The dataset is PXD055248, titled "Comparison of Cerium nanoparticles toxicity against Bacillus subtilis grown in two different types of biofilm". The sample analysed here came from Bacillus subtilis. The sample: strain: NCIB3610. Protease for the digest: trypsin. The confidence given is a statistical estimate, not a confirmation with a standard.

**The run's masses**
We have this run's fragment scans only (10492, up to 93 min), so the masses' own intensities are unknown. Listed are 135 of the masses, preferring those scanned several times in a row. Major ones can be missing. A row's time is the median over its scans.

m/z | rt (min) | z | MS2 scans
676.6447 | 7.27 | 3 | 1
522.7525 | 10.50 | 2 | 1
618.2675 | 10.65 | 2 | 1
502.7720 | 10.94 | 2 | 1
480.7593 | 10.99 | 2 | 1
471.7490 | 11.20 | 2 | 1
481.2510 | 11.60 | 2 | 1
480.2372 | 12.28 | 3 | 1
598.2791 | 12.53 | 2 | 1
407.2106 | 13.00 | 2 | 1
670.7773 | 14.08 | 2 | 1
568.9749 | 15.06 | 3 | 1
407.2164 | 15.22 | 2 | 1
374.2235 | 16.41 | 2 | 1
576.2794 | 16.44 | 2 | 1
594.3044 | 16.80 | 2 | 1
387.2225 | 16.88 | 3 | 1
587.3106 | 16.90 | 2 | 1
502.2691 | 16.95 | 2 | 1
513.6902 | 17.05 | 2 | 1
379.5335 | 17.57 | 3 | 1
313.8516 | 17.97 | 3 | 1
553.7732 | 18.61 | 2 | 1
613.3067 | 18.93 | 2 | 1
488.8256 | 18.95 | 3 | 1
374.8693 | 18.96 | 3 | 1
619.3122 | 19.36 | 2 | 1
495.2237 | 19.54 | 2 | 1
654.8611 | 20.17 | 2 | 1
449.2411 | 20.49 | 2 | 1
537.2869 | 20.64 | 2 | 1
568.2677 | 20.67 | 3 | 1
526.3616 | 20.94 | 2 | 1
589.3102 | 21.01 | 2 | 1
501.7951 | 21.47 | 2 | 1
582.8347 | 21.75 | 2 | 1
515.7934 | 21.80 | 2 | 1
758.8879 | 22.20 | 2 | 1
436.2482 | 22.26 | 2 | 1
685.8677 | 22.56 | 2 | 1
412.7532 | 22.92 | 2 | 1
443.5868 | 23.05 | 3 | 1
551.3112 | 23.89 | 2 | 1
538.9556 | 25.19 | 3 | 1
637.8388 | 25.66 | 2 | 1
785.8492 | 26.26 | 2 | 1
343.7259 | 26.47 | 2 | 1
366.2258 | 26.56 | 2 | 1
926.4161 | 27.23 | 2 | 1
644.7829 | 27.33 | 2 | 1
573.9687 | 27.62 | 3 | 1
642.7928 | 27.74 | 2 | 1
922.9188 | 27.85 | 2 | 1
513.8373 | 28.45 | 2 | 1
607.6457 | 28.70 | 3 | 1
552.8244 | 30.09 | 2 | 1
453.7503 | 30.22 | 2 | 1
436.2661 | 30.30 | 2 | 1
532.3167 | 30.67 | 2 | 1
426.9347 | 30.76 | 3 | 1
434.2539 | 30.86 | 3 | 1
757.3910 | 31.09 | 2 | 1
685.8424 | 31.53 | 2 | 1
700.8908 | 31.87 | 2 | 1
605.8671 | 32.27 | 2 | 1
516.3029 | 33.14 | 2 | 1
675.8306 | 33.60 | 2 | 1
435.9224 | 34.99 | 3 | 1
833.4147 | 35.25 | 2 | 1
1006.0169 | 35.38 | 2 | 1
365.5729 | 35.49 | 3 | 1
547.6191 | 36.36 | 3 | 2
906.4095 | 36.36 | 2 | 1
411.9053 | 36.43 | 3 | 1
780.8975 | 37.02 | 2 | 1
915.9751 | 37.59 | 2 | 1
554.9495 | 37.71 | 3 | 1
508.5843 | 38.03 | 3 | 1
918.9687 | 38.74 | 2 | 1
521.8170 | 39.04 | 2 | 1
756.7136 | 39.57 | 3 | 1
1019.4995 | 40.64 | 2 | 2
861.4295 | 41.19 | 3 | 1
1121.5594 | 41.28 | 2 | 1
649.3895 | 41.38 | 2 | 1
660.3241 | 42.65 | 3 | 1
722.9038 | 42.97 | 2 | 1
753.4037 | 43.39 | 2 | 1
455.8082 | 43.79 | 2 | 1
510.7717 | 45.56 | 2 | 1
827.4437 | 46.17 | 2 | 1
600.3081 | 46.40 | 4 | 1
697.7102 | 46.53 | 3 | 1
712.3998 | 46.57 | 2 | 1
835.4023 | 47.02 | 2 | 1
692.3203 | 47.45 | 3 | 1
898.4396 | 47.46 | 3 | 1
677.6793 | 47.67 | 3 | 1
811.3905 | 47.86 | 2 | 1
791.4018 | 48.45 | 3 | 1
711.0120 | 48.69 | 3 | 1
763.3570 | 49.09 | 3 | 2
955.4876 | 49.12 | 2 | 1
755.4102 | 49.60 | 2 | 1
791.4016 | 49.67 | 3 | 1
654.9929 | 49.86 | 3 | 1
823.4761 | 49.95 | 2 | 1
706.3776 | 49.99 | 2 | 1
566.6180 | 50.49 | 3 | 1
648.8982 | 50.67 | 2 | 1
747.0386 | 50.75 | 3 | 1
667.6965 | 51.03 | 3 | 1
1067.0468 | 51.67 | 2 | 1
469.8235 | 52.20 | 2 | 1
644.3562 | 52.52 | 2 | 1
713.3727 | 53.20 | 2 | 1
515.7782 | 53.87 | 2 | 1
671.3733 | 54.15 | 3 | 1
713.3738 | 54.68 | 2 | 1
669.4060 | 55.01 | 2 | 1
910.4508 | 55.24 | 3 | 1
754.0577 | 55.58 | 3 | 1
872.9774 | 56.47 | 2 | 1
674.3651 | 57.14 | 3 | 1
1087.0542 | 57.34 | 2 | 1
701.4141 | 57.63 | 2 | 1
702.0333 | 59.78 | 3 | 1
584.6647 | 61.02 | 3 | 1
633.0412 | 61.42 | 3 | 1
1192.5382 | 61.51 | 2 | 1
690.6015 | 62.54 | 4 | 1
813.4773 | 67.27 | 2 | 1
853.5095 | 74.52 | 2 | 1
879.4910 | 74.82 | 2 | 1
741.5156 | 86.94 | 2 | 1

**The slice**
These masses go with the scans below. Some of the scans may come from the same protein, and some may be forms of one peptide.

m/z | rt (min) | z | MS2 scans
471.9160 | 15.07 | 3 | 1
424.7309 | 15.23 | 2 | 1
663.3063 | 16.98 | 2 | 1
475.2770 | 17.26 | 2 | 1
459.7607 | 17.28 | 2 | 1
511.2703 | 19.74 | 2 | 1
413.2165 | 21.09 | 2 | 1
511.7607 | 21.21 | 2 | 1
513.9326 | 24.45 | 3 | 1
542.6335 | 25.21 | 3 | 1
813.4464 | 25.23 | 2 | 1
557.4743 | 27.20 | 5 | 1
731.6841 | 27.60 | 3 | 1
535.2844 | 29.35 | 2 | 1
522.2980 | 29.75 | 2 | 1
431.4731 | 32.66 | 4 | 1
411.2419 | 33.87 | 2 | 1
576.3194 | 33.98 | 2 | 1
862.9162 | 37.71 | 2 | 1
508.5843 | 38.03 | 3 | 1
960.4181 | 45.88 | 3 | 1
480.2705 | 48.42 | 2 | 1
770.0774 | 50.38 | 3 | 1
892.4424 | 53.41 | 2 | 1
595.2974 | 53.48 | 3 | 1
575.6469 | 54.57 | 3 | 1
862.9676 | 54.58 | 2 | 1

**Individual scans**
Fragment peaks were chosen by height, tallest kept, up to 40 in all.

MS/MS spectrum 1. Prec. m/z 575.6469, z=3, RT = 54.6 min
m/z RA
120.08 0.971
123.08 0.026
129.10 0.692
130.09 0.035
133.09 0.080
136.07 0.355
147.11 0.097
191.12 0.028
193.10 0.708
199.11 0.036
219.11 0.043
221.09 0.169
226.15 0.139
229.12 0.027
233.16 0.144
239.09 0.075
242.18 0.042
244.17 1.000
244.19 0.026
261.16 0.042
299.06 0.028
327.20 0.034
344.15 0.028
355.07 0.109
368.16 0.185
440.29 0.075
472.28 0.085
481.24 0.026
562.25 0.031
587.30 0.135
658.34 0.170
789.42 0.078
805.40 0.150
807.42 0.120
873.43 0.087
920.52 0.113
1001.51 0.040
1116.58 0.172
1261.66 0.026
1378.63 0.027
Likeliest peptide: GYFIKPTIFADLDPK
Posterior probability: 99%
Source protein: 1-pyrroline-5-carboxylate dehydrogenase 2 (putC, P94391)
What each peak is:
imm. F	120.08
y1-H2O	129.10
y1-NH3	130.09
imm. Y	136.07
y1	147.11
internal-FA-CO	191.12
a2	193.10
internal-PT	199.11
internal-FA	219.11
b2	221.09
y2-H2O	226.15
internal-DL	229.12
internal-FI-CO	233.16
internal-IK	242.18
y2	244.17
internal-FI	261.16
internal-KPT	327.20
internal-DLD	344.15
b3	368.16
internal-IKPT	440.29
y4	472.28
b4	481.24
y5	587.30
y6	658.34
b7-H2O	789.42
y7	805.40
b8	920.52
y9-H2O	1001.51
y10	1116.58

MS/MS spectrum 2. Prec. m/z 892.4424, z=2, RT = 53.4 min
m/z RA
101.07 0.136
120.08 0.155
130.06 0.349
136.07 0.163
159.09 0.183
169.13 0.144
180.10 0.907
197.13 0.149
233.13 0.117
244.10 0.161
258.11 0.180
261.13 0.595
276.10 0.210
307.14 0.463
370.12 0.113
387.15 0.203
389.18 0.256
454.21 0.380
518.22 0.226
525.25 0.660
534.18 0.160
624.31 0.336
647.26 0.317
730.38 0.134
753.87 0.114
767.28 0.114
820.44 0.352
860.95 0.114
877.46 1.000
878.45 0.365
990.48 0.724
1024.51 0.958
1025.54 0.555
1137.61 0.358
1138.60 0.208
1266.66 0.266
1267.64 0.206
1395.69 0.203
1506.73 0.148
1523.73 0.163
Likeliest peptide: LM(ox)QEEIFGPVVAFC(cam)K
Posterior probability: 99%
Source protein: 1-pyrroline-5-carboxylate dehydrogenase 2 (putC, P94391)
What each peak is:
imm. Q	101.07
imm. F	120.08
b2-CH4SO	197.13
a2	233.13
b2	261.13
internal-M(ox)Q	276.10
y2	307.14
b3	389.18
y3	454.21
b4	518.22
y4	525.25
internal-M(ox)QEE	534.18
y5	624.31
b5	647.26
y13-NH3++	753.87
y7	820.44
y8	877.46
y9	1024.51
y10	1137.61
y11	1266.66
y12	1395.69
y13-NH3	1506.73
y13	1523.73

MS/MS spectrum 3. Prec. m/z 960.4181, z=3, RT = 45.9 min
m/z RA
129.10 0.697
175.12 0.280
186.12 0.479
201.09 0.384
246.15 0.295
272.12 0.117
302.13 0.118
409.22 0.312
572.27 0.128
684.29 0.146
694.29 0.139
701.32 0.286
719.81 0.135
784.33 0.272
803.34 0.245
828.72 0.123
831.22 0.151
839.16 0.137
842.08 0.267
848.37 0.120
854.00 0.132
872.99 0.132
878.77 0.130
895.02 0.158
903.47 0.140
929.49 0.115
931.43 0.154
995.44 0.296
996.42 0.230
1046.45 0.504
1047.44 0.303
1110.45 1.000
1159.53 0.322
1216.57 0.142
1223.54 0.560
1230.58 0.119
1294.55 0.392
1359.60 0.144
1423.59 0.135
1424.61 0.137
Likeliest peptide: EAGKPWNEADADTAEAIDFM(ox)EYYAR
Posterior probability: 99%
Source protein: 1-pyrroline-5-carboxylate dehydrogenase 2 (putC, P94391)
What each peak is:
y1	175.12
internal-GK	186.12
b2	201.09
y2	246.15
internal-AEA	272.12
internal-TAE	302.13
y3	409.22
y4	572.27
y5-NH3	684.29
y5	701.32
b14-H2O++	719.81
b15-H2O++	784.33
y6	848.37
y7-CH4SO	931.43
y7	995.44
y8-CH4SO	1046.45
y8	1110.45
y9-CH4SO	1159.53
y9	1223.54
y10-CH4SO	1230.58
y10	1294.55
y11	1423.59

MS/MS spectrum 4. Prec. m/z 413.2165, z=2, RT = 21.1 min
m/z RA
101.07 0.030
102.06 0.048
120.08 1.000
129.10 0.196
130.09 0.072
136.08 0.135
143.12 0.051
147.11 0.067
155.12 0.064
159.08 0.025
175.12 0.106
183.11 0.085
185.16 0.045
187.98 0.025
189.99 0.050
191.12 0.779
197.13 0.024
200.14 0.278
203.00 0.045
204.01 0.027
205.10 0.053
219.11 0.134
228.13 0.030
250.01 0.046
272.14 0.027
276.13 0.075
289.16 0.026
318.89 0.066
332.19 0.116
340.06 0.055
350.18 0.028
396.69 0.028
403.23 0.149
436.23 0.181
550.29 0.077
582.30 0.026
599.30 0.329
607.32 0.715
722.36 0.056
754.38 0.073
Likeliest peptide: AFGFAGQK
Posterior probability: 99%
Source protein: 1-pyrroline-5-carboxylate dehydrogenase 2 (putC, P94391)
What each peak is:
imm. Q	101.07
imm. F	120.08
y1-H2O	129.10
y1-NH3	130.09
y1	147.11
a2	191.12
internal-FG	205.10
b2	219.11
b3	276.13
y3	332.19
y4	403.23
y5	550.29
y6	607.32
y7	754.38

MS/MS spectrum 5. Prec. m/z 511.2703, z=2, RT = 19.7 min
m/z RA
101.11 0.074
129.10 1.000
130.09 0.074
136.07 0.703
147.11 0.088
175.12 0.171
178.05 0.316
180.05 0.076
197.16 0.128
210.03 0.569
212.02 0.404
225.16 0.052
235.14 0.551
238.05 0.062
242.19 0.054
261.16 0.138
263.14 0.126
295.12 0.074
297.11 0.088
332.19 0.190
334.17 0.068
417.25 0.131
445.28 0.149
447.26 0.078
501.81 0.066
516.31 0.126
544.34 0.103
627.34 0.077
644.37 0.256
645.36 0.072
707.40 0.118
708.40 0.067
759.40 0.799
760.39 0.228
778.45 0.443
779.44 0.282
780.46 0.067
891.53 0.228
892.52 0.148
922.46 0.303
Likeliest peptide: VYDQVLER
Posterior probability: 99%
Source protein: 1-pyrroline-5-carboxylate dehydrogenase 2 (putC, P94391)
What each peak is:
imm. Y	136.07
y1	175.12
a2	235.14
b2	263.14
y3	417.25
y4	516.31
y5-NH3	627.34
y5	644.37
y6	759.40
y7	922.46

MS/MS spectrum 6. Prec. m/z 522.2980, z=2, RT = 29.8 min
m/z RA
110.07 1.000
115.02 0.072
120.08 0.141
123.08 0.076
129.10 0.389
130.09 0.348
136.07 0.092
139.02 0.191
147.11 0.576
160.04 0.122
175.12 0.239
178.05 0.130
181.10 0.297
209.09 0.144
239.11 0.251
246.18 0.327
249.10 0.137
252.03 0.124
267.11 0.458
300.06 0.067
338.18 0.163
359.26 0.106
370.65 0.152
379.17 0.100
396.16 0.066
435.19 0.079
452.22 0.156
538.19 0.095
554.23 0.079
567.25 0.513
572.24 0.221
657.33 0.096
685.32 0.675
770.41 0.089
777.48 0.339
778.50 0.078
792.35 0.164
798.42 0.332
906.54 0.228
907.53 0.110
Likeliest peptide: HEFSALLVK
Posterior probability: 99%
Source protein: 1-pyrroline-5-carboxylate dehydrogenase 2 (putC, P94391)
What each peak is:
imm. H	110.07
imm. F	120.08
y1-H2O	129.10
y1-NH3	130.09
y1	147.11
a2	239.11
y2	246.18
b2-H2O	249.10
b2	267.11
y3	359.26
b3-H2O	396.16
b5-H2O	554.23
b5	572.24
a6	657.33
b6	685.32
a7	770.41
y7	777.48
b7	798.42
y8	906.54

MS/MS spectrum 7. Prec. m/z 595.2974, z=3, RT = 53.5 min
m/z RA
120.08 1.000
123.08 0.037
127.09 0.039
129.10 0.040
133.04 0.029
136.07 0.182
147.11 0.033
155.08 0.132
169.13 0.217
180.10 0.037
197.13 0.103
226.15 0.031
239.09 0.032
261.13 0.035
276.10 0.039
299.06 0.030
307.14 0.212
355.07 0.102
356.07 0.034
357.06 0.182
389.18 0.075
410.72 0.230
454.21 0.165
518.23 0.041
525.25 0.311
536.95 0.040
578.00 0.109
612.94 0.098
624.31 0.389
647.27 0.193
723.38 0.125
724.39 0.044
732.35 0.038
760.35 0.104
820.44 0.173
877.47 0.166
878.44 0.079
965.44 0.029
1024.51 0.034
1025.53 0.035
The same neutral mass as scan 2, in a different charge state and at about the same time. Shared peaks include scan 2's b5, y2, y3, y4, y5, y7, y8 and y9.
Likeliest peptide: LM(ox)QEEIFGPVVAFC(cam)K
Posterior probability: 99%
Source protein: 1-pyrroline-5-carboxylate dehydrogenase 2 (putC, P94391)
What each peak is:
imm. F	120.08
internal-GP-CO	127.09
y1-H2O	129.10
imm. C(cam)	133.04
y1	147.11
internal-GP	155.08
b2-CH4SO	197.13
b2	261.13
internal-M(ox)Q	276.10
y2	307.14
b3	389.18
y7++	410.72
y3	454.21
b4	518.23
y4	525.25
y5	624.31
b5	647.27
y6	723.38
a6	732.35
b6	760.35
y7	820.44
y8	877.47
y9	1024.51

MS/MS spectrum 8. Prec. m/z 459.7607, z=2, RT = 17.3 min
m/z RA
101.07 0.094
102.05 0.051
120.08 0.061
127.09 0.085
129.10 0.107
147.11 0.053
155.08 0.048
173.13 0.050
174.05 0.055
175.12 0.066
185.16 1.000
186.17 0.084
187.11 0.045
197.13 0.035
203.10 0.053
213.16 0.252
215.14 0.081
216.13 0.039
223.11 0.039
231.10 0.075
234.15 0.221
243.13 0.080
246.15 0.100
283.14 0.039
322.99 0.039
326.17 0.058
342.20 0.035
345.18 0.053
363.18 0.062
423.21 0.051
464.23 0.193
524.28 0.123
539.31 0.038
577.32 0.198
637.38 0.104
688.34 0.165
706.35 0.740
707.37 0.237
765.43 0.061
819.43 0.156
Likeliest peptide: VIEITESK
Posterior probability: 99%
Source protein: 1-pyrroline-5-carboxylate dehydrogenase 2 (putC, P94391)
What each peak is:
imm. E	102.05
y1-H2O	129.10
y1	147.11
a2	185.16
a2 M+1	186.17
internal-IT-H2O	197.13
internal-TE-CO	203.10
b2	213.16
internal-IT	215.14
y2-H2O	216.13
internal-TE	231.10
y2	234.15
internal-IE	243.13
b3	342.20
y3-H2O	345.18
y3	363.18
y4	464.23
y5	577.32
y6-H2O	688.34
y6	706.35
y7	819.43

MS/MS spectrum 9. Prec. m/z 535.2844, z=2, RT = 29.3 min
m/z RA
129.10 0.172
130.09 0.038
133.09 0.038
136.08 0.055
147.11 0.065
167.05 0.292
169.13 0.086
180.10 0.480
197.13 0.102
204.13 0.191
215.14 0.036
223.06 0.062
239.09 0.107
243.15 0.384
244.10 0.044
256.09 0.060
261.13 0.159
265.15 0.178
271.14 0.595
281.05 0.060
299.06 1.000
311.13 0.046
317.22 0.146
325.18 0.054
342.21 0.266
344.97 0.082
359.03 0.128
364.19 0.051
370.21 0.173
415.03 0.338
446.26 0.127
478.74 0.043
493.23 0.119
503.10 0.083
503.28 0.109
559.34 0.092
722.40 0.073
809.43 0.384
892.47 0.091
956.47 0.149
Likeliest peptide: IM(ox)SYIEIGK
Posterior probability: 99%
Source protein: 1-pyrroline-5-carboxylate dehydrogenase 2 (putC, P94391)
What each peak is:
y1-H2O	129.10
y1-NH3	130.09
imm. Y	136.08
y1	147.11
b2-CH4SO	197.13
y2	204.13
b2	261.13
y3	317.22
internal-SYI	364.19
y4	446.26
y8++	478.74
internal-SYIE	493.23
parent-CH4SO++	503.28
y5	559.34
y6	722.40
y7	809.43
y8-CH4SO	892.47
y8	956.47

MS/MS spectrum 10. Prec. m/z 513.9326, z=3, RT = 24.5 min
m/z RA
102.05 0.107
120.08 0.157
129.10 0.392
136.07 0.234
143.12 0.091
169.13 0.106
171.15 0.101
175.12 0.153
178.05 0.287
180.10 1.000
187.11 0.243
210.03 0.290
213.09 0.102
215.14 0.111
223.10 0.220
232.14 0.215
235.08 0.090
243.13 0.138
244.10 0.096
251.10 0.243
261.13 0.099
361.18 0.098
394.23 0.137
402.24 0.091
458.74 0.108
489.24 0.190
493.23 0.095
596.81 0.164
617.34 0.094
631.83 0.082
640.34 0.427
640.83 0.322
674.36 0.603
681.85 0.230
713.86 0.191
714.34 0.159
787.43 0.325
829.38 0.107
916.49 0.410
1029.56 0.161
Relative to scan 9, the neutral mass is about 470.22 Da heavier. Shared peaks include that scan's b2. Shifted by that mass, divided by the ion's charge: scan 9's y1 to 617.34 (y5 here), y2 to 674.36 (y6 here), y4 to 916.49 (y8 here), y5 to 1029.56 (y9 here), y8++ to 713.86 (y12++ here).
Likeliest peptide: IM(ox)SYIEIGKQEGR
Posterior probability: 99%
Source protein: 1-pyrroline-5-carboxylate dehydrogenase 2 (putC, P94391)
What each peak is:
imm. E	102.05
imm. Y	136.07
y1	175.12
internal-IE-CO	215.14
y2	232.14
internal-M(ox)S	235.08
internal-IE	243.13
internal-SY	251.10
b2	261.13
y3	361.18
y7++	394.23
y8++	458.74
y4	489.24
internal-SYIE	493.23
y10++	596.81
y5	617.34
y11-NH3++	631.83
y11++	640.34
y6	674.36
y12++	713.86
y8	916.49
y9	1029.56

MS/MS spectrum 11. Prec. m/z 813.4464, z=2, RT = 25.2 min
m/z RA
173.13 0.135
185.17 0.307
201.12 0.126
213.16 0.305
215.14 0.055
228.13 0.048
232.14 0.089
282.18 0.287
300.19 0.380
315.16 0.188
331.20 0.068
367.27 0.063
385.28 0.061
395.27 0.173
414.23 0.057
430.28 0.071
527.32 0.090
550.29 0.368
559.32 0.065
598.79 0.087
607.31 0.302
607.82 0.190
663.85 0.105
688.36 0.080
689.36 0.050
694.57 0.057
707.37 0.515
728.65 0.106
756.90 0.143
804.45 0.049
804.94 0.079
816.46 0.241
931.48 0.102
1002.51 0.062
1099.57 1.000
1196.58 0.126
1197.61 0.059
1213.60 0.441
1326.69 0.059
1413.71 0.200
Likeliest peptide: IVSINPADKEEVVGR
Posterior probability: 99%
Source protein: 1-pyrroline-5-carboxylate dehydrogenase 2 (putC, P94391)
What each peak is:
internal-SI-CO	173.13
a2	185.17
internal-SI	201.12
b2	213.16
internal-IN	228.13
y2	232.14
b3-H2O	282.18
b3	300.19
internal-SIN	315.16
y3	331.20
b4-H2O	395.27
internal-VSIN	414.23
y4	430.28
b5	527.32
y10++	550.29
y5	559.32
y11-NH3++	598.79
y11++	607.31
y12++	663.85
y6	688.36
b13-NH3++	689.36
y13++	707.37
y14++	756.90
parent-H2O++	804.45
parent-NH3++	804.94
y7	816.46
y8	931.48
y9	1002.51
y10	1099.57
y11-NH3	1196.58
y11	1213.60
y12	1326.69
y13	1413.71

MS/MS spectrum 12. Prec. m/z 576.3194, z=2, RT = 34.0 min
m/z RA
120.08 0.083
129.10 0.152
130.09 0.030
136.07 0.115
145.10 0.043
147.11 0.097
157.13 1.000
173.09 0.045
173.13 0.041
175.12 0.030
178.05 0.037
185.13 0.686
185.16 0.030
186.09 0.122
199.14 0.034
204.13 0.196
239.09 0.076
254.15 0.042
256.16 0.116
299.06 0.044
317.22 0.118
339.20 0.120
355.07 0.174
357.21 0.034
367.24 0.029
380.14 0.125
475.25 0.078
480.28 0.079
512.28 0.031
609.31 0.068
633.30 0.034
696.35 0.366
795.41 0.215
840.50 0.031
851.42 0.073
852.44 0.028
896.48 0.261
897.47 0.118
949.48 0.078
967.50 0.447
Likeliest peptide: ALATVSEYLGK
Posterior probability: 99%
Source protein: 1-pyrroline-5-carboxylate dehydrogenase 2 (putC, P94391)
What each peak is:
y1-H2O	129.10
y1-NH3	130.09
imm. Y	136.07
internal-AT-CO	145.10
y1	147.11
a2	157.13
internal-AT	173.09
b2	185.13
y2	204.13
b3	256.16
y3	317.22
b4-H2O	339.20
b4	357.21
internal-SEY	380.14
y9-H2O++	475.25
y4	480.28
y5	609.31
y6	696.35
y7	795.41
y8	896.48
y9-H2O	949.48
y9	967.50

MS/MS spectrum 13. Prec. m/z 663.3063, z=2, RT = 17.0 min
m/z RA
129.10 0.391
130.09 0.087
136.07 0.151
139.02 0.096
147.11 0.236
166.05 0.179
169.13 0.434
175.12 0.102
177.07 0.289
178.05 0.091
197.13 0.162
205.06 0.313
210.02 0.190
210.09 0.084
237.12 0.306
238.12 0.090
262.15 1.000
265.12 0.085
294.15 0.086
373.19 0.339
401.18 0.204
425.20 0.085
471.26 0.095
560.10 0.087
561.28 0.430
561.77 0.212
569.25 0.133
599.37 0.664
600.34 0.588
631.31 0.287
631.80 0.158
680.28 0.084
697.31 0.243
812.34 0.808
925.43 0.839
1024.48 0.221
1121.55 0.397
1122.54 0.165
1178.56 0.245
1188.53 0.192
Likeliest peptide: M(ox)GPVIDQGSYDK
Posterior probability: 99%
Source protein: 1-pyrroline-5-carboxylate dehydrogenase 2 (putC, P94391)
What each peak is:
y1-H2O	129.10
y1-NH3	130.09
imm. Y	136.07
y1	147.11
internal-PV-CO	169.13
a2	177.07
internal-PV	197.13
b2	205.06
b4	401.18
y3	425.20
y10++	561.28
y5	569.25
y6-NH3	680.28
y6	697.31
y7	812.34
y8	925.43
y9	1024.48
y10	1121.55
y11	1178.56

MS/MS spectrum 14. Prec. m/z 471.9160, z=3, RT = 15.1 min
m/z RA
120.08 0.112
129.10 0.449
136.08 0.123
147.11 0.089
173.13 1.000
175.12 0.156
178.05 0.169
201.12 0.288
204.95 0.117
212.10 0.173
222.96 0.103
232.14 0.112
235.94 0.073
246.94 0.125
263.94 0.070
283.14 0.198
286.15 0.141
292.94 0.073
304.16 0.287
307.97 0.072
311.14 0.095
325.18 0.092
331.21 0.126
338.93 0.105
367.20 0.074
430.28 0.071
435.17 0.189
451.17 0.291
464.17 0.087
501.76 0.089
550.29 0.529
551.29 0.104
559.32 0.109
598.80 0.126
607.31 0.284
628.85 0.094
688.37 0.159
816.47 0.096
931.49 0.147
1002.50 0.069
Relative to scan 11, the neutral mass is about 212.15 Da lighter. Recurring here: that scan's y4, y5, y6, y7, y8, y9, y10++ and y11++.
Likeliest peptide: SINPADKEEVVGR
Posterior probability: 99%
Source protein: 1-pyrroline-5-carboxylate dehydrogenase 2 (putC, P94391)
What each peak is:
a2	173.13
y1	175.12
b2	201.12
internal-NP	212.10
y2	232.14
internal-NPA	283.14
y3	331.21
y10+++	367.20
y4	430.28
y9++	501.76
y10++	550.29
y5	559.32
y11-NH3++	598.80
y11++	607.31
y6	688.37
y7	816.47
y8	931.49
y9	1002.50

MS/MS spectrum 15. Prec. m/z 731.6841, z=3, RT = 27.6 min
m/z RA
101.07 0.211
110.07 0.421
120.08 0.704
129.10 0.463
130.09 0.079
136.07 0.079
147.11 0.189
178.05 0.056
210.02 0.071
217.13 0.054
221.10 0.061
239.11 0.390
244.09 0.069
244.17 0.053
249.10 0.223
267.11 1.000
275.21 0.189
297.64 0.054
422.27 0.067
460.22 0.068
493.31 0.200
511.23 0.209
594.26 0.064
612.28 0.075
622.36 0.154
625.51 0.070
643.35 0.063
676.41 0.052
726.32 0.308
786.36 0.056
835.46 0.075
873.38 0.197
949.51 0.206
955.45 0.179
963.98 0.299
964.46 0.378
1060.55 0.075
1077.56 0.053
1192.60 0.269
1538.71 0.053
Likeliest peptide: HEPFTNFQDQNNVEAFKK
Posterior probability: 99%
Source protein: 1-pyrroline-5-carboxylate dehydrogenase 2 (putC, P94391)
What each peak is:
imm. Q	101.07
imm. H	110.07
imm. F	120.08
y1-H2O	129.10
y1-NH3	130.09
y1	147.11
a2	239.11
b2-H2O	249.10
b2	267.11
y2	275.21
b5-H2O++	297.64
y3	422.27
internal-PFTN	460.22
y4	493.31
b4	511.23
b5-H2O	594.26
b5	612.28
y5	622.36
b6	726.32
b13++	786.36
y7	835.46
b7	873.38
y8	949.51
y16-NH3++	955.45
y16++	963.98
y9-NH3	1060.55
y9	1077.56
y10	1192.60

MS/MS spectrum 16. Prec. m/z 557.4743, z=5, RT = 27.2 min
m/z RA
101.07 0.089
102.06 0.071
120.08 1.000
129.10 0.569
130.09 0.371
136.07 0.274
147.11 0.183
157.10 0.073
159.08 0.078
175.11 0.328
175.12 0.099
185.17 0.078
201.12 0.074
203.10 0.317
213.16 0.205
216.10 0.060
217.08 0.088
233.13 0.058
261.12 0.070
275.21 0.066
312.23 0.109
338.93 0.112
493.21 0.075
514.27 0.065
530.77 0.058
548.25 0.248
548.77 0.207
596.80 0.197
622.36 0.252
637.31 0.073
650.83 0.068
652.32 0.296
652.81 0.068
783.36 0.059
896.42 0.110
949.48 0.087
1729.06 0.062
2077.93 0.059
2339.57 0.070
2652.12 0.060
Relative to scan 15, this peptide measures about 590.30 Da heavier. The peaks in common include scan 15's y1, y2 and y5.
Likeliest peptide: TTPYKHEPFTNFQDQNNVEAFKK
Posterior probability: 60%
Source protein: 1-pyrroline-5-carboxylate dehydrogenase 2 (putC, P94391), if the peptide is right
What each peak is:
imm. Q	101.07
imm. E	102.06
imm. F	120.08
y1-H2O	129.10
y1-NH3	130.09
imm. Y	136.07
y1	147.11
a2	175.11
b2	203.10
internal-TN	216.10
y2	275.21
y9-NH3++	530.77
y10++	596.80
y5	622.36
y11-NH3++	652.32

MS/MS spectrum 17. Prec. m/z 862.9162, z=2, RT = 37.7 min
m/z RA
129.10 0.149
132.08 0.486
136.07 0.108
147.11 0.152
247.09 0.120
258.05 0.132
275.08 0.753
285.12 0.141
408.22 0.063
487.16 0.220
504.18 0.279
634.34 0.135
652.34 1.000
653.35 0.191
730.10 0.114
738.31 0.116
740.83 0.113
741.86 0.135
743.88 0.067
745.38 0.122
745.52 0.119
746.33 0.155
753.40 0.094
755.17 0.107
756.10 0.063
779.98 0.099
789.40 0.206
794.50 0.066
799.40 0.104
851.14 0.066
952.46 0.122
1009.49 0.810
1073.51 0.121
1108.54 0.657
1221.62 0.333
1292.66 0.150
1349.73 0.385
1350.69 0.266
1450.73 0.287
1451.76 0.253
Likeliest peptide: NC(cam)TGAIVGYHPFGGFK
Posterior probability: 99%
Source protein: 1-pyrroline-5-carboxylate dehydrogenase 2 (putC, P94391)
What each peak is:
y1-H2O	129.10
imm. Y	136.07
y1	147.11
a2	247.09
b2-NH3	258.05
b2	275.08
y4	408.22
b5-NH3	487.16
b5	504.18
y6	652.34
y7	789.40
y8	952.46
y9	1009.49
y10	1108.54
y11	1221.62
y12	1292.66
y14	1450.73

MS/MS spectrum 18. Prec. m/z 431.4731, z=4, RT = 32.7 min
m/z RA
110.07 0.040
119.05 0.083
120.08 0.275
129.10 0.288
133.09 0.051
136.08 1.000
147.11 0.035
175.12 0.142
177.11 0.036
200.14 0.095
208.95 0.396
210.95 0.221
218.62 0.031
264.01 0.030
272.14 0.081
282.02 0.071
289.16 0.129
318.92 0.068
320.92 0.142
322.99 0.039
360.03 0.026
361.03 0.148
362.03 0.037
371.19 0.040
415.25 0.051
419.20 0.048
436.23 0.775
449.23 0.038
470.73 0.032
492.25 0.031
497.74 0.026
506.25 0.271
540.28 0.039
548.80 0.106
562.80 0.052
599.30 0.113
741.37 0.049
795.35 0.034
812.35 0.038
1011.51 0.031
Likeliest peptide: AKQEFHVGNLYFNR
Posterior probability: 99%
Source protein: 1-pyrroline-5-carboxylate dehydrogenase 2 (putC, P94391)
What each peak is:
imm. H	110.07
imm. F	120.08
imm. Y	136.08
y1	175.12
b2	200.14
y3++	218.62
y2-NH3	272.14
y2	289.16
b6++	371.19
y3-NH3	419.20
y3	436.23
b8++	449.23
b9-NH3++	497.74
b9++	506.25
b10++	562.80
y4	599.30
b6	741.37
b9	1011.51

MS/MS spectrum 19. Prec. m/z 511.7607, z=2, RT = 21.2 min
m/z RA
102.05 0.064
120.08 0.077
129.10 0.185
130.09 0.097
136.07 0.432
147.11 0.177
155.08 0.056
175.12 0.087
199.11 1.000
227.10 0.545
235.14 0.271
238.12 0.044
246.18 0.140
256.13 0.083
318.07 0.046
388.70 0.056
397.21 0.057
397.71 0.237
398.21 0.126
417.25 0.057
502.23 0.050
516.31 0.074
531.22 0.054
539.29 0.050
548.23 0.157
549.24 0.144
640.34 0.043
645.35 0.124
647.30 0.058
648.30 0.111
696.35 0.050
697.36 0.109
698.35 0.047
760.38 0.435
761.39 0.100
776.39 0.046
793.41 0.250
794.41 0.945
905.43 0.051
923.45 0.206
Against scan 5, this peptide measures about 0.98 Da heavier. Shared peaks include scan 5's y1, y3 and y4. Shifted by that mass: that scan's y5 to 645.35, y6 to 760.38, y7 to 923.45.
Likeliest peptide: VYDQ(deam)VLER
Posterior probability: 99%
Source protein: 1-pyrroline-5-carboxylate dehydrogenase 2 (putC, P94391)
What each peak is:
imm. E	102.05
imm. Y	136.07
y1	175.12
a2	235.14
y3	417.25
y4	516.31
y5	645.35
y6	760.38
y7-H2O	905.43
y7	923.45

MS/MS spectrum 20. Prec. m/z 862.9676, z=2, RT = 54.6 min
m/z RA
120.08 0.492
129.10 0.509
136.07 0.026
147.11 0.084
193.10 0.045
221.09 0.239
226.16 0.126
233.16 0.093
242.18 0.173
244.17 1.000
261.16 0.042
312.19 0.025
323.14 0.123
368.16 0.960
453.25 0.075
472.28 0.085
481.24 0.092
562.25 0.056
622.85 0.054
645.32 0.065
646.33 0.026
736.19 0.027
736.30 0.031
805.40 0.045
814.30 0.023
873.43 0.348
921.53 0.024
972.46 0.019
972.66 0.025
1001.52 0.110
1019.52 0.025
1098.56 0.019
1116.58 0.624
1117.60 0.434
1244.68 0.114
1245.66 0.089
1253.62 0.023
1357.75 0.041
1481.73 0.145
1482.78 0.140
Same neutral mass as scan 1, in a different charge state and at about the same time. Shared peaks include scan 1's b2, b3, b4, y1, y2, y4, y7 and y10.
Likeliest peptide: GYFIKPTIFADLDPK
Posterior probability: 99%
Source protein: 1-pyrroline-5-carboxylate dehydrogenase 2 (putC, P94391)
What each peak is:
imm. F	120.08
y1-H2O	129.10
imm. Y	136.07
y1	147.11
a2	193.10
b2	221.09
y2-H2O	226.16
internal-FI-CO	233.16
internal-IK	242.18
y2	244.17
internal-FI	261.16
internal-PTI	312.19
b3	368.16
a4	453.25
y4	472.28
b4	481.24
y11++	622.85
internal-PTIFAD	645.32
y7	805.40
y9-H2O	1001.52
y10-H2O	1098.56
y10	1116.58
y11	1244.68
y12	1357.75

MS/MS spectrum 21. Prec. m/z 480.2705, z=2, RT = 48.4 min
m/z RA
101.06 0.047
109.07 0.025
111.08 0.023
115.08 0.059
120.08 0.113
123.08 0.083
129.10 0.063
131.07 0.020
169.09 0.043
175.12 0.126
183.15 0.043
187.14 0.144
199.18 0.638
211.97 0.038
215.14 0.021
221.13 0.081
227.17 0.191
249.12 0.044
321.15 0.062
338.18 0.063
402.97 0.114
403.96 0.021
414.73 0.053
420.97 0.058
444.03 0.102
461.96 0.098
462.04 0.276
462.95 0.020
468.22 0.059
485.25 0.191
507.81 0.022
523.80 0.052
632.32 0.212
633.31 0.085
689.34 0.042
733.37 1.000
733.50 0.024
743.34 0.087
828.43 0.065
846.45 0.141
Likeliest peptide: LLTFFYR
Posterior probability: 99%
Source protein: DNA gyrase subunit B (gyrB, P05652) (or a close relative)
What each peak is:
imm. F	120.08
y1	175.12
internal-LT-CO	187.14
a2	199.18
internal-LT	215.14
internal-TF-CO	221.13
b2	227.17
internal-TF	249.12
y2-NH3	321.15
y2	338.18
y6-H2O++	414.73
y3-NH3	468.22
y3	485.25
y4	632.32
y5	733.37
y6	846.45

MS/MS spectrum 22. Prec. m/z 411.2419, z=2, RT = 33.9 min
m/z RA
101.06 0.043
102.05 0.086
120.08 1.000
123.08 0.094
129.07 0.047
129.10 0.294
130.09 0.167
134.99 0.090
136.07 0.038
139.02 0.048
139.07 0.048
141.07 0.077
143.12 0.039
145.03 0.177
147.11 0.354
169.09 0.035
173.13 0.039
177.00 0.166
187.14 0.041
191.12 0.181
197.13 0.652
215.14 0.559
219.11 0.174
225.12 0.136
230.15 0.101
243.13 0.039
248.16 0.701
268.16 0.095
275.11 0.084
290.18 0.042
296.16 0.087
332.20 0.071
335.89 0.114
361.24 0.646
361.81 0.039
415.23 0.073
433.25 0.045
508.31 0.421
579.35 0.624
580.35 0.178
Likeliest peptide: ELAFLTK
Posterior probability: 95%
Source protein: DNA gyrase subunit B (gyrB, P05652)
What each peak is:
a1	102.05
imm. F	120.08
y1-H2O	129.10
y1-NH3	130.09
y1	147.11
internal-AF-CO	191.12
a2	215.14
internal-AF	219.11
b2-H2O	225.12
y2-H2O	230.15
b2	243.13
y2	248.16
y5++	290.18
b3-H2O	296.16
internal-LAF	332.20
y3	361.24
y4	508.31
y5	579.35

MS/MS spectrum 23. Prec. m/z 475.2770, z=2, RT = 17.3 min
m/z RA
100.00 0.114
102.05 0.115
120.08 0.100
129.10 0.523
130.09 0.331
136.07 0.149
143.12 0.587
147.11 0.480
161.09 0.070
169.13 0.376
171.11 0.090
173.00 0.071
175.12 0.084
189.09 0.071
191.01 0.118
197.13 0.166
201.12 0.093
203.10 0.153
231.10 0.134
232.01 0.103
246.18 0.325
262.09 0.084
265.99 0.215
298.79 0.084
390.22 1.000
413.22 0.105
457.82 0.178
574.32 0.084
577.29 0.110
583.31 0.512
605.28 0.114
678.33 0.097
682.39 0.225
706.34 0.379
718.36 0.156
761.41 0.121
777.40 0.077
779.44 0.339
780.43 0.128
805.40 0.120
Likeliest peptide: GIPVGIHEK
Posterior probability: 99%
Source protein: DNA gyrase subunit B (gyrB, P05652)
What each peak is:
imm. E	102.05
y1-H2O	129.10
y1-NH3	130.09
a2	143.12
y1	147.11
internal-PV-CO	169.13
b2	171.11
internal-PV	197.13
y7++	390.22
y3	413.22
y6	682.39
y7	779.44

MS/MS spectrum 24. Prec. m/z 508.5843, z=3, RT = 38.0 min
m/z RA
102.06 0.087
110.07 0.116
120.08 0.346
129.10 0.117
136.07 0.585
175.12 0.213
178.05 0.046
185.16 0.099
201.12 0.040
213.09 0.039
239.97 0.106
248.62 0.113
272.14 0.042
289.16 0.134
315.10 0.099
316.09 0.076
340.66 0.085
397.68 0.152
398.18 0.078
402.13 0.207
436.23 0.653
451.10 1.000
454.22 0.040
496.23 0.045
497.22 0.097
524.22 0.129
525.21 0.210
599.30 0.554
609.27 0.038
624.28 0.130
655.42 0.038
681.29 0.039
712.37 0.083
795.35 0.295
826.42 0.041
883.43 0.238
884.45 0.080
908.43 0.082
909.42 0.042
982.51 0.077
Against scan 18, this peptide measures about 199.13 Da lighter. Recurring here: scan 18's y1, y2, y3 and y4.
Likeliest peptide: QEFHVGNLYFNR
Posterior probability: 99%
Source protein: 1-pyrroline-5-carboxylate dehydrogenase 2 (putC, P94391)
What each peak is:
imm. E	102.06
imm. H	110.07
imm. F	120.08
imm. Y	136.07
y1	175.12
y2-NH3	272.14
y2	289.16
b6-H2O++	340.66
b7-H2O++	397.68
b7-NH3++	398.18
y3	436.23
b8-H2O++	454.22
b4-H2O	524.22
b4-NH3	525.21
y4	599.30
b5-NH3	624.28
b6-NH3	681.29
y5	712.37
b7-NH3	795.35
y6	826.42
y7	883.43
b8-NH3	908.43
y8	982.51

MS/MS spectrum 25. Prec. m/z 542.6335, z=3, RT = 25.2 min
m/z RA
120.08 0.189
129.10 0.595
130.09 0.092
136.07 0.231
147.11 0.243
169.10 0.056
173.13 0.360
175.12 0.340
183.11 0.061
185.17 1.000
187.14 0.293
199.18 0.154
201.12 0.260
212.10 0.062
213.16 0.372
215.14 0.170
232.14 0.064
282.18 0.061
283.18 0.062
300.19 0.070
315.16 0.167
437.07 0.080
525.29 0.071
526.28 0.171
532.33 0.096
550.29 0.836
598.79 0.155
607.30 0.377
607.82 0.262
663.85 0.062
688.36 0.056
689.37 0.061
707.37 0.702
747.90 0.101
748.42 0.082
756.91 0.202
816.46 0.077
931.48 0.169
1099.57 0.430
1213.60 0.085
Same neutral mass as scan 11, in a different charge state and at about the same time. Recurring here: scan 11's y8, y10, y10++, y11, y11++, y12++, y13++ and y14++.
Likeliest peptide: IVSINPADKEEVVGR
Posterior probability: 99%
Source protein: 1-pyrroline-5-carboxylate dehydrogenase 2 (putC, P94391)
What each peak is:
internal-SI-CO	173.13
y1	175.12
internal-SI-H2O	183.11
a2	185.17
internal-SI	201.12
internal-NP	212.10
b2	213.16
y2	232.14
b3-H2O	282.18
b3	300.19
internal-SIN	315.16
b10-H2O++	525.29
y10++	550.29
y11-NH3++	598.79
y11++	607.30
y12++	663.85
y6	688.36
b13-NH3++	689.37
y13++	707.37
y14-H2O++	747.90
y14++	756.91
y7	816.46
y8	931.48
y10	1099.57
y11	1213.60

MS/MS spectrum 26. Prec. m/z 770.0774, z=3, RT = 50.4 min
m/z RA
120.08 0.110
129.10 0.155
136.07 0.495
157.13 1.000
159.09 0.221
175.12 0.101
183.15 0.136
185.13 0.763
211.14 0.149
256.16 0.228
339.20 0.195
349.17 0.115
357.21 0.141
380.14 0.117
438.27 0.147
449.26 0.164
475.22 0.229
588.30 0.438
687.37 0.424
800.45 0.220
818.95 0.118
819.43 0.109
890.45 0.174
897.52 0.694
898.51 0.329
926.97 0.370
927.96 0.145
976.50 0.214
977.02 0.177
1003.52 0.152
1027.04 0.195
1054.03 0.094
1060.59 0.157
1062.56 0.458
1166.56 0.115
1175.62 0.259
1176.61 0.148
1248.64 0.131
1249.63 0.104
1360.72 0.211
Against scan 12, the neutral mass is about 1156.59 Da heavier. Shared peaks include that scan's b2, b3 and b4. Moved by the same mass: that scan's y2 to 1360.72 (y12 here).
Likeliest peptide: ALATVSEYLGKDYPLVINGER
Posterior probability: 99%
Source protein: 1-pyrroline-5-carboxylate dehydrogenase 2 (putC, P94391)
What each peak is:
imm. Y	136.07
a2	157.13
y1	175.12
internal-PL-CO	183.15
b2	185.13
internal-PL	211.14
b3	256.16
b4-H2O	339.20
b4	357.21
internal-SEY	380.14
b5-H2O	438.27
y8++	449.26
y4	475.22
y5	588.30
y6	687.37
y7	800.45
y14++	818.95
y8	897.52
y16++	926.97
y17++	976.50
y18++	1027.04
y19-NH3++	1054.03
y9	1060.59
y19++	1062.56
y10	1175.62
b12	1248.64
y12	1360.72

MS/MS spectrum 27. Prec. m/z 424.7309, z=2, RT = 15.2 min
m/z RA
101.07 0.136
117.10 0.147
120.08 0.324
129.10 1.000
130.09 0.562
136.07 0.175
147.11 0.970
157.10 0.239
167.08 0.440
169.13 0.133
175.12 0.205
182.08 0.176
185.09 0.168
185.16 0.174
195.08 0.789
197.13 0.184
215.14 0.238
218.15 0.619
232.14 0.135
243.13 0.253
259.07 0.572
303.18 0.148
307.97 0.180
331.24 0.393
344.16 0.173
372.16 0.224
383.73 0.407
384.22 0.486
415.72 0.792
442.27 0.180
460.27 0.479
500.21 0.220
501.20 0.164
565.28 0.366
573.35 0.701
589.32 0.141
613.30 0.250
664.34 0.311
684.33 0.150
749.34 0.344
Likeliest peptide: QM(ox)IELAK
Posterior probability: 98%
Source protein: 1-pyrroline-5-carboxylate dehydrogenase 2 (putC, P94391) (or a close relative)
What each peak is:
a1	101.07
y1-H2O	129.10
y1-NH3	130.09
y1	147.11
internal-IE-CO	215.14
y2	218.15
internal-IE	243.13
b2-NH3	259.07
y3	331.24
b3-NH3	372.16
parent-H2O++	415.72
y4-H2O	442.27
y4	460.27
b4-H2O	500.21
b4-NH3	501.20
y5	573.35
b5-H2O	613.30
b6-H2O	684.33

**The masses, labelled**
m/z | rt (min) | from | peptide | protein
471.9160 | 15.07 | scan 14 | SINPADKEEVVGR | putC
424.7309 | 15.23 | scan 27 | QM(ox)IELAK | putC (or a close relative)
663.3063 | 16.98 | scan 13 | M(ox)GPVIDQGSYDK | putC
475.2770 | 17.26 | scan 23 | GIPVGIHEK | gyrB
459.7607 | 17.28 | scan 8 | VIEITESK | putC
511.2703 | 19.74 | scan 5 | VYDQVLER | putC
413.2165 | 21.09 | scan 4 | AFGFAGQK | putC
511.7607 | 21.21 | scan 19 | VYDQ(deam)VLER | putC
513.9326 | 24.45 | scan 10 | IM(ox)SYIEIGKQEGR | putC
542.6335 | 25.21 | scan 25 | IVSINPADKEEVVGR | putC
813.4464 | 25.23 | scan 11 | IVSINPADKEEVVGR | putC
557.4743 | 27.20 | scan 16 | TTPYKHEPFTNFQDQNNVEAFKK (uncertain) | putC, if the peptide is right
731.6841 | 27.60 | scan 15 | HEPFTNFQDQNNVEAFKK | putC
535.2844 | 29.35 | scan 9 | IM(ox)SYIEIGK | putC
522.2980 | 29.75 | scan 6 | HEFSALLVK | putC
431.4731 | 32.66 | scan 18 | AKQEFHVGNLYFNR | putC
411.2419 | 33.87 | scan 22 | ELAFLTK | gyrB
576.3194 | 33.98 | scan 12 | ALATVSEYLGK | putC
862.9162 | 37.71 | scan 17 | NC(cam)TGAIVGYHPFGGFK | putC
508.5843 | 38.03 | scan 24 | QEFHVGNLYFNR | putC
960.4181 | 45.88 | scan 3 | EAGKPWNEADADTAEAIDFM(ox)EYYAR | putC
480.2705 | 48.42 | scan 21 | LLTFFYR | gyrB (or a close relative)
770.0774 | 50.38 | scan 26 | ALATVSEYLGKDYPLVINGER | putC
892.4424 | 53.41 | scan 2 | LM(ox)QEEIFGPVVAFC(cam)K | putC
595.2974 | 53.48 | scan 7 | LM(ox)QEEIFGPVVAFC(cam)K | putC
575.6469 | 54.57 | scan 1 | GYFIKPTIFADLDPK | putC
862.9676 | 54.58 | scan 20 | GYFIKPTIFADLDPK | putC

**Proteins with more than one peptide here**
- Scans 1, 2, 3, 4, 5, 6, 7, 8, 9, 10, 11, 12, 13, 14, 15, 17, 18, 19, 20, 24, 25, 26 and 27: 19 peptides of 1-pyrroline-5-carboxylate dehydrogenase 2 (putC, P94391). These scans cover residues 7-45, 52-66, 113-153, 312-319, 332-347, 359-383, 395-409, 412-426 and 459-488 of its 515 residues. 1 of the peptides could also come from a close relative. Scan 16 may belong here too.
- Scans 21, 22 and 23: 3 peptides of DNA gyrase subunit B (gyrB, P05652). These scans cover residues 79-87, 195-201 and 513-519 of its 638 residues. 1 of the peptides could also come from a close relative.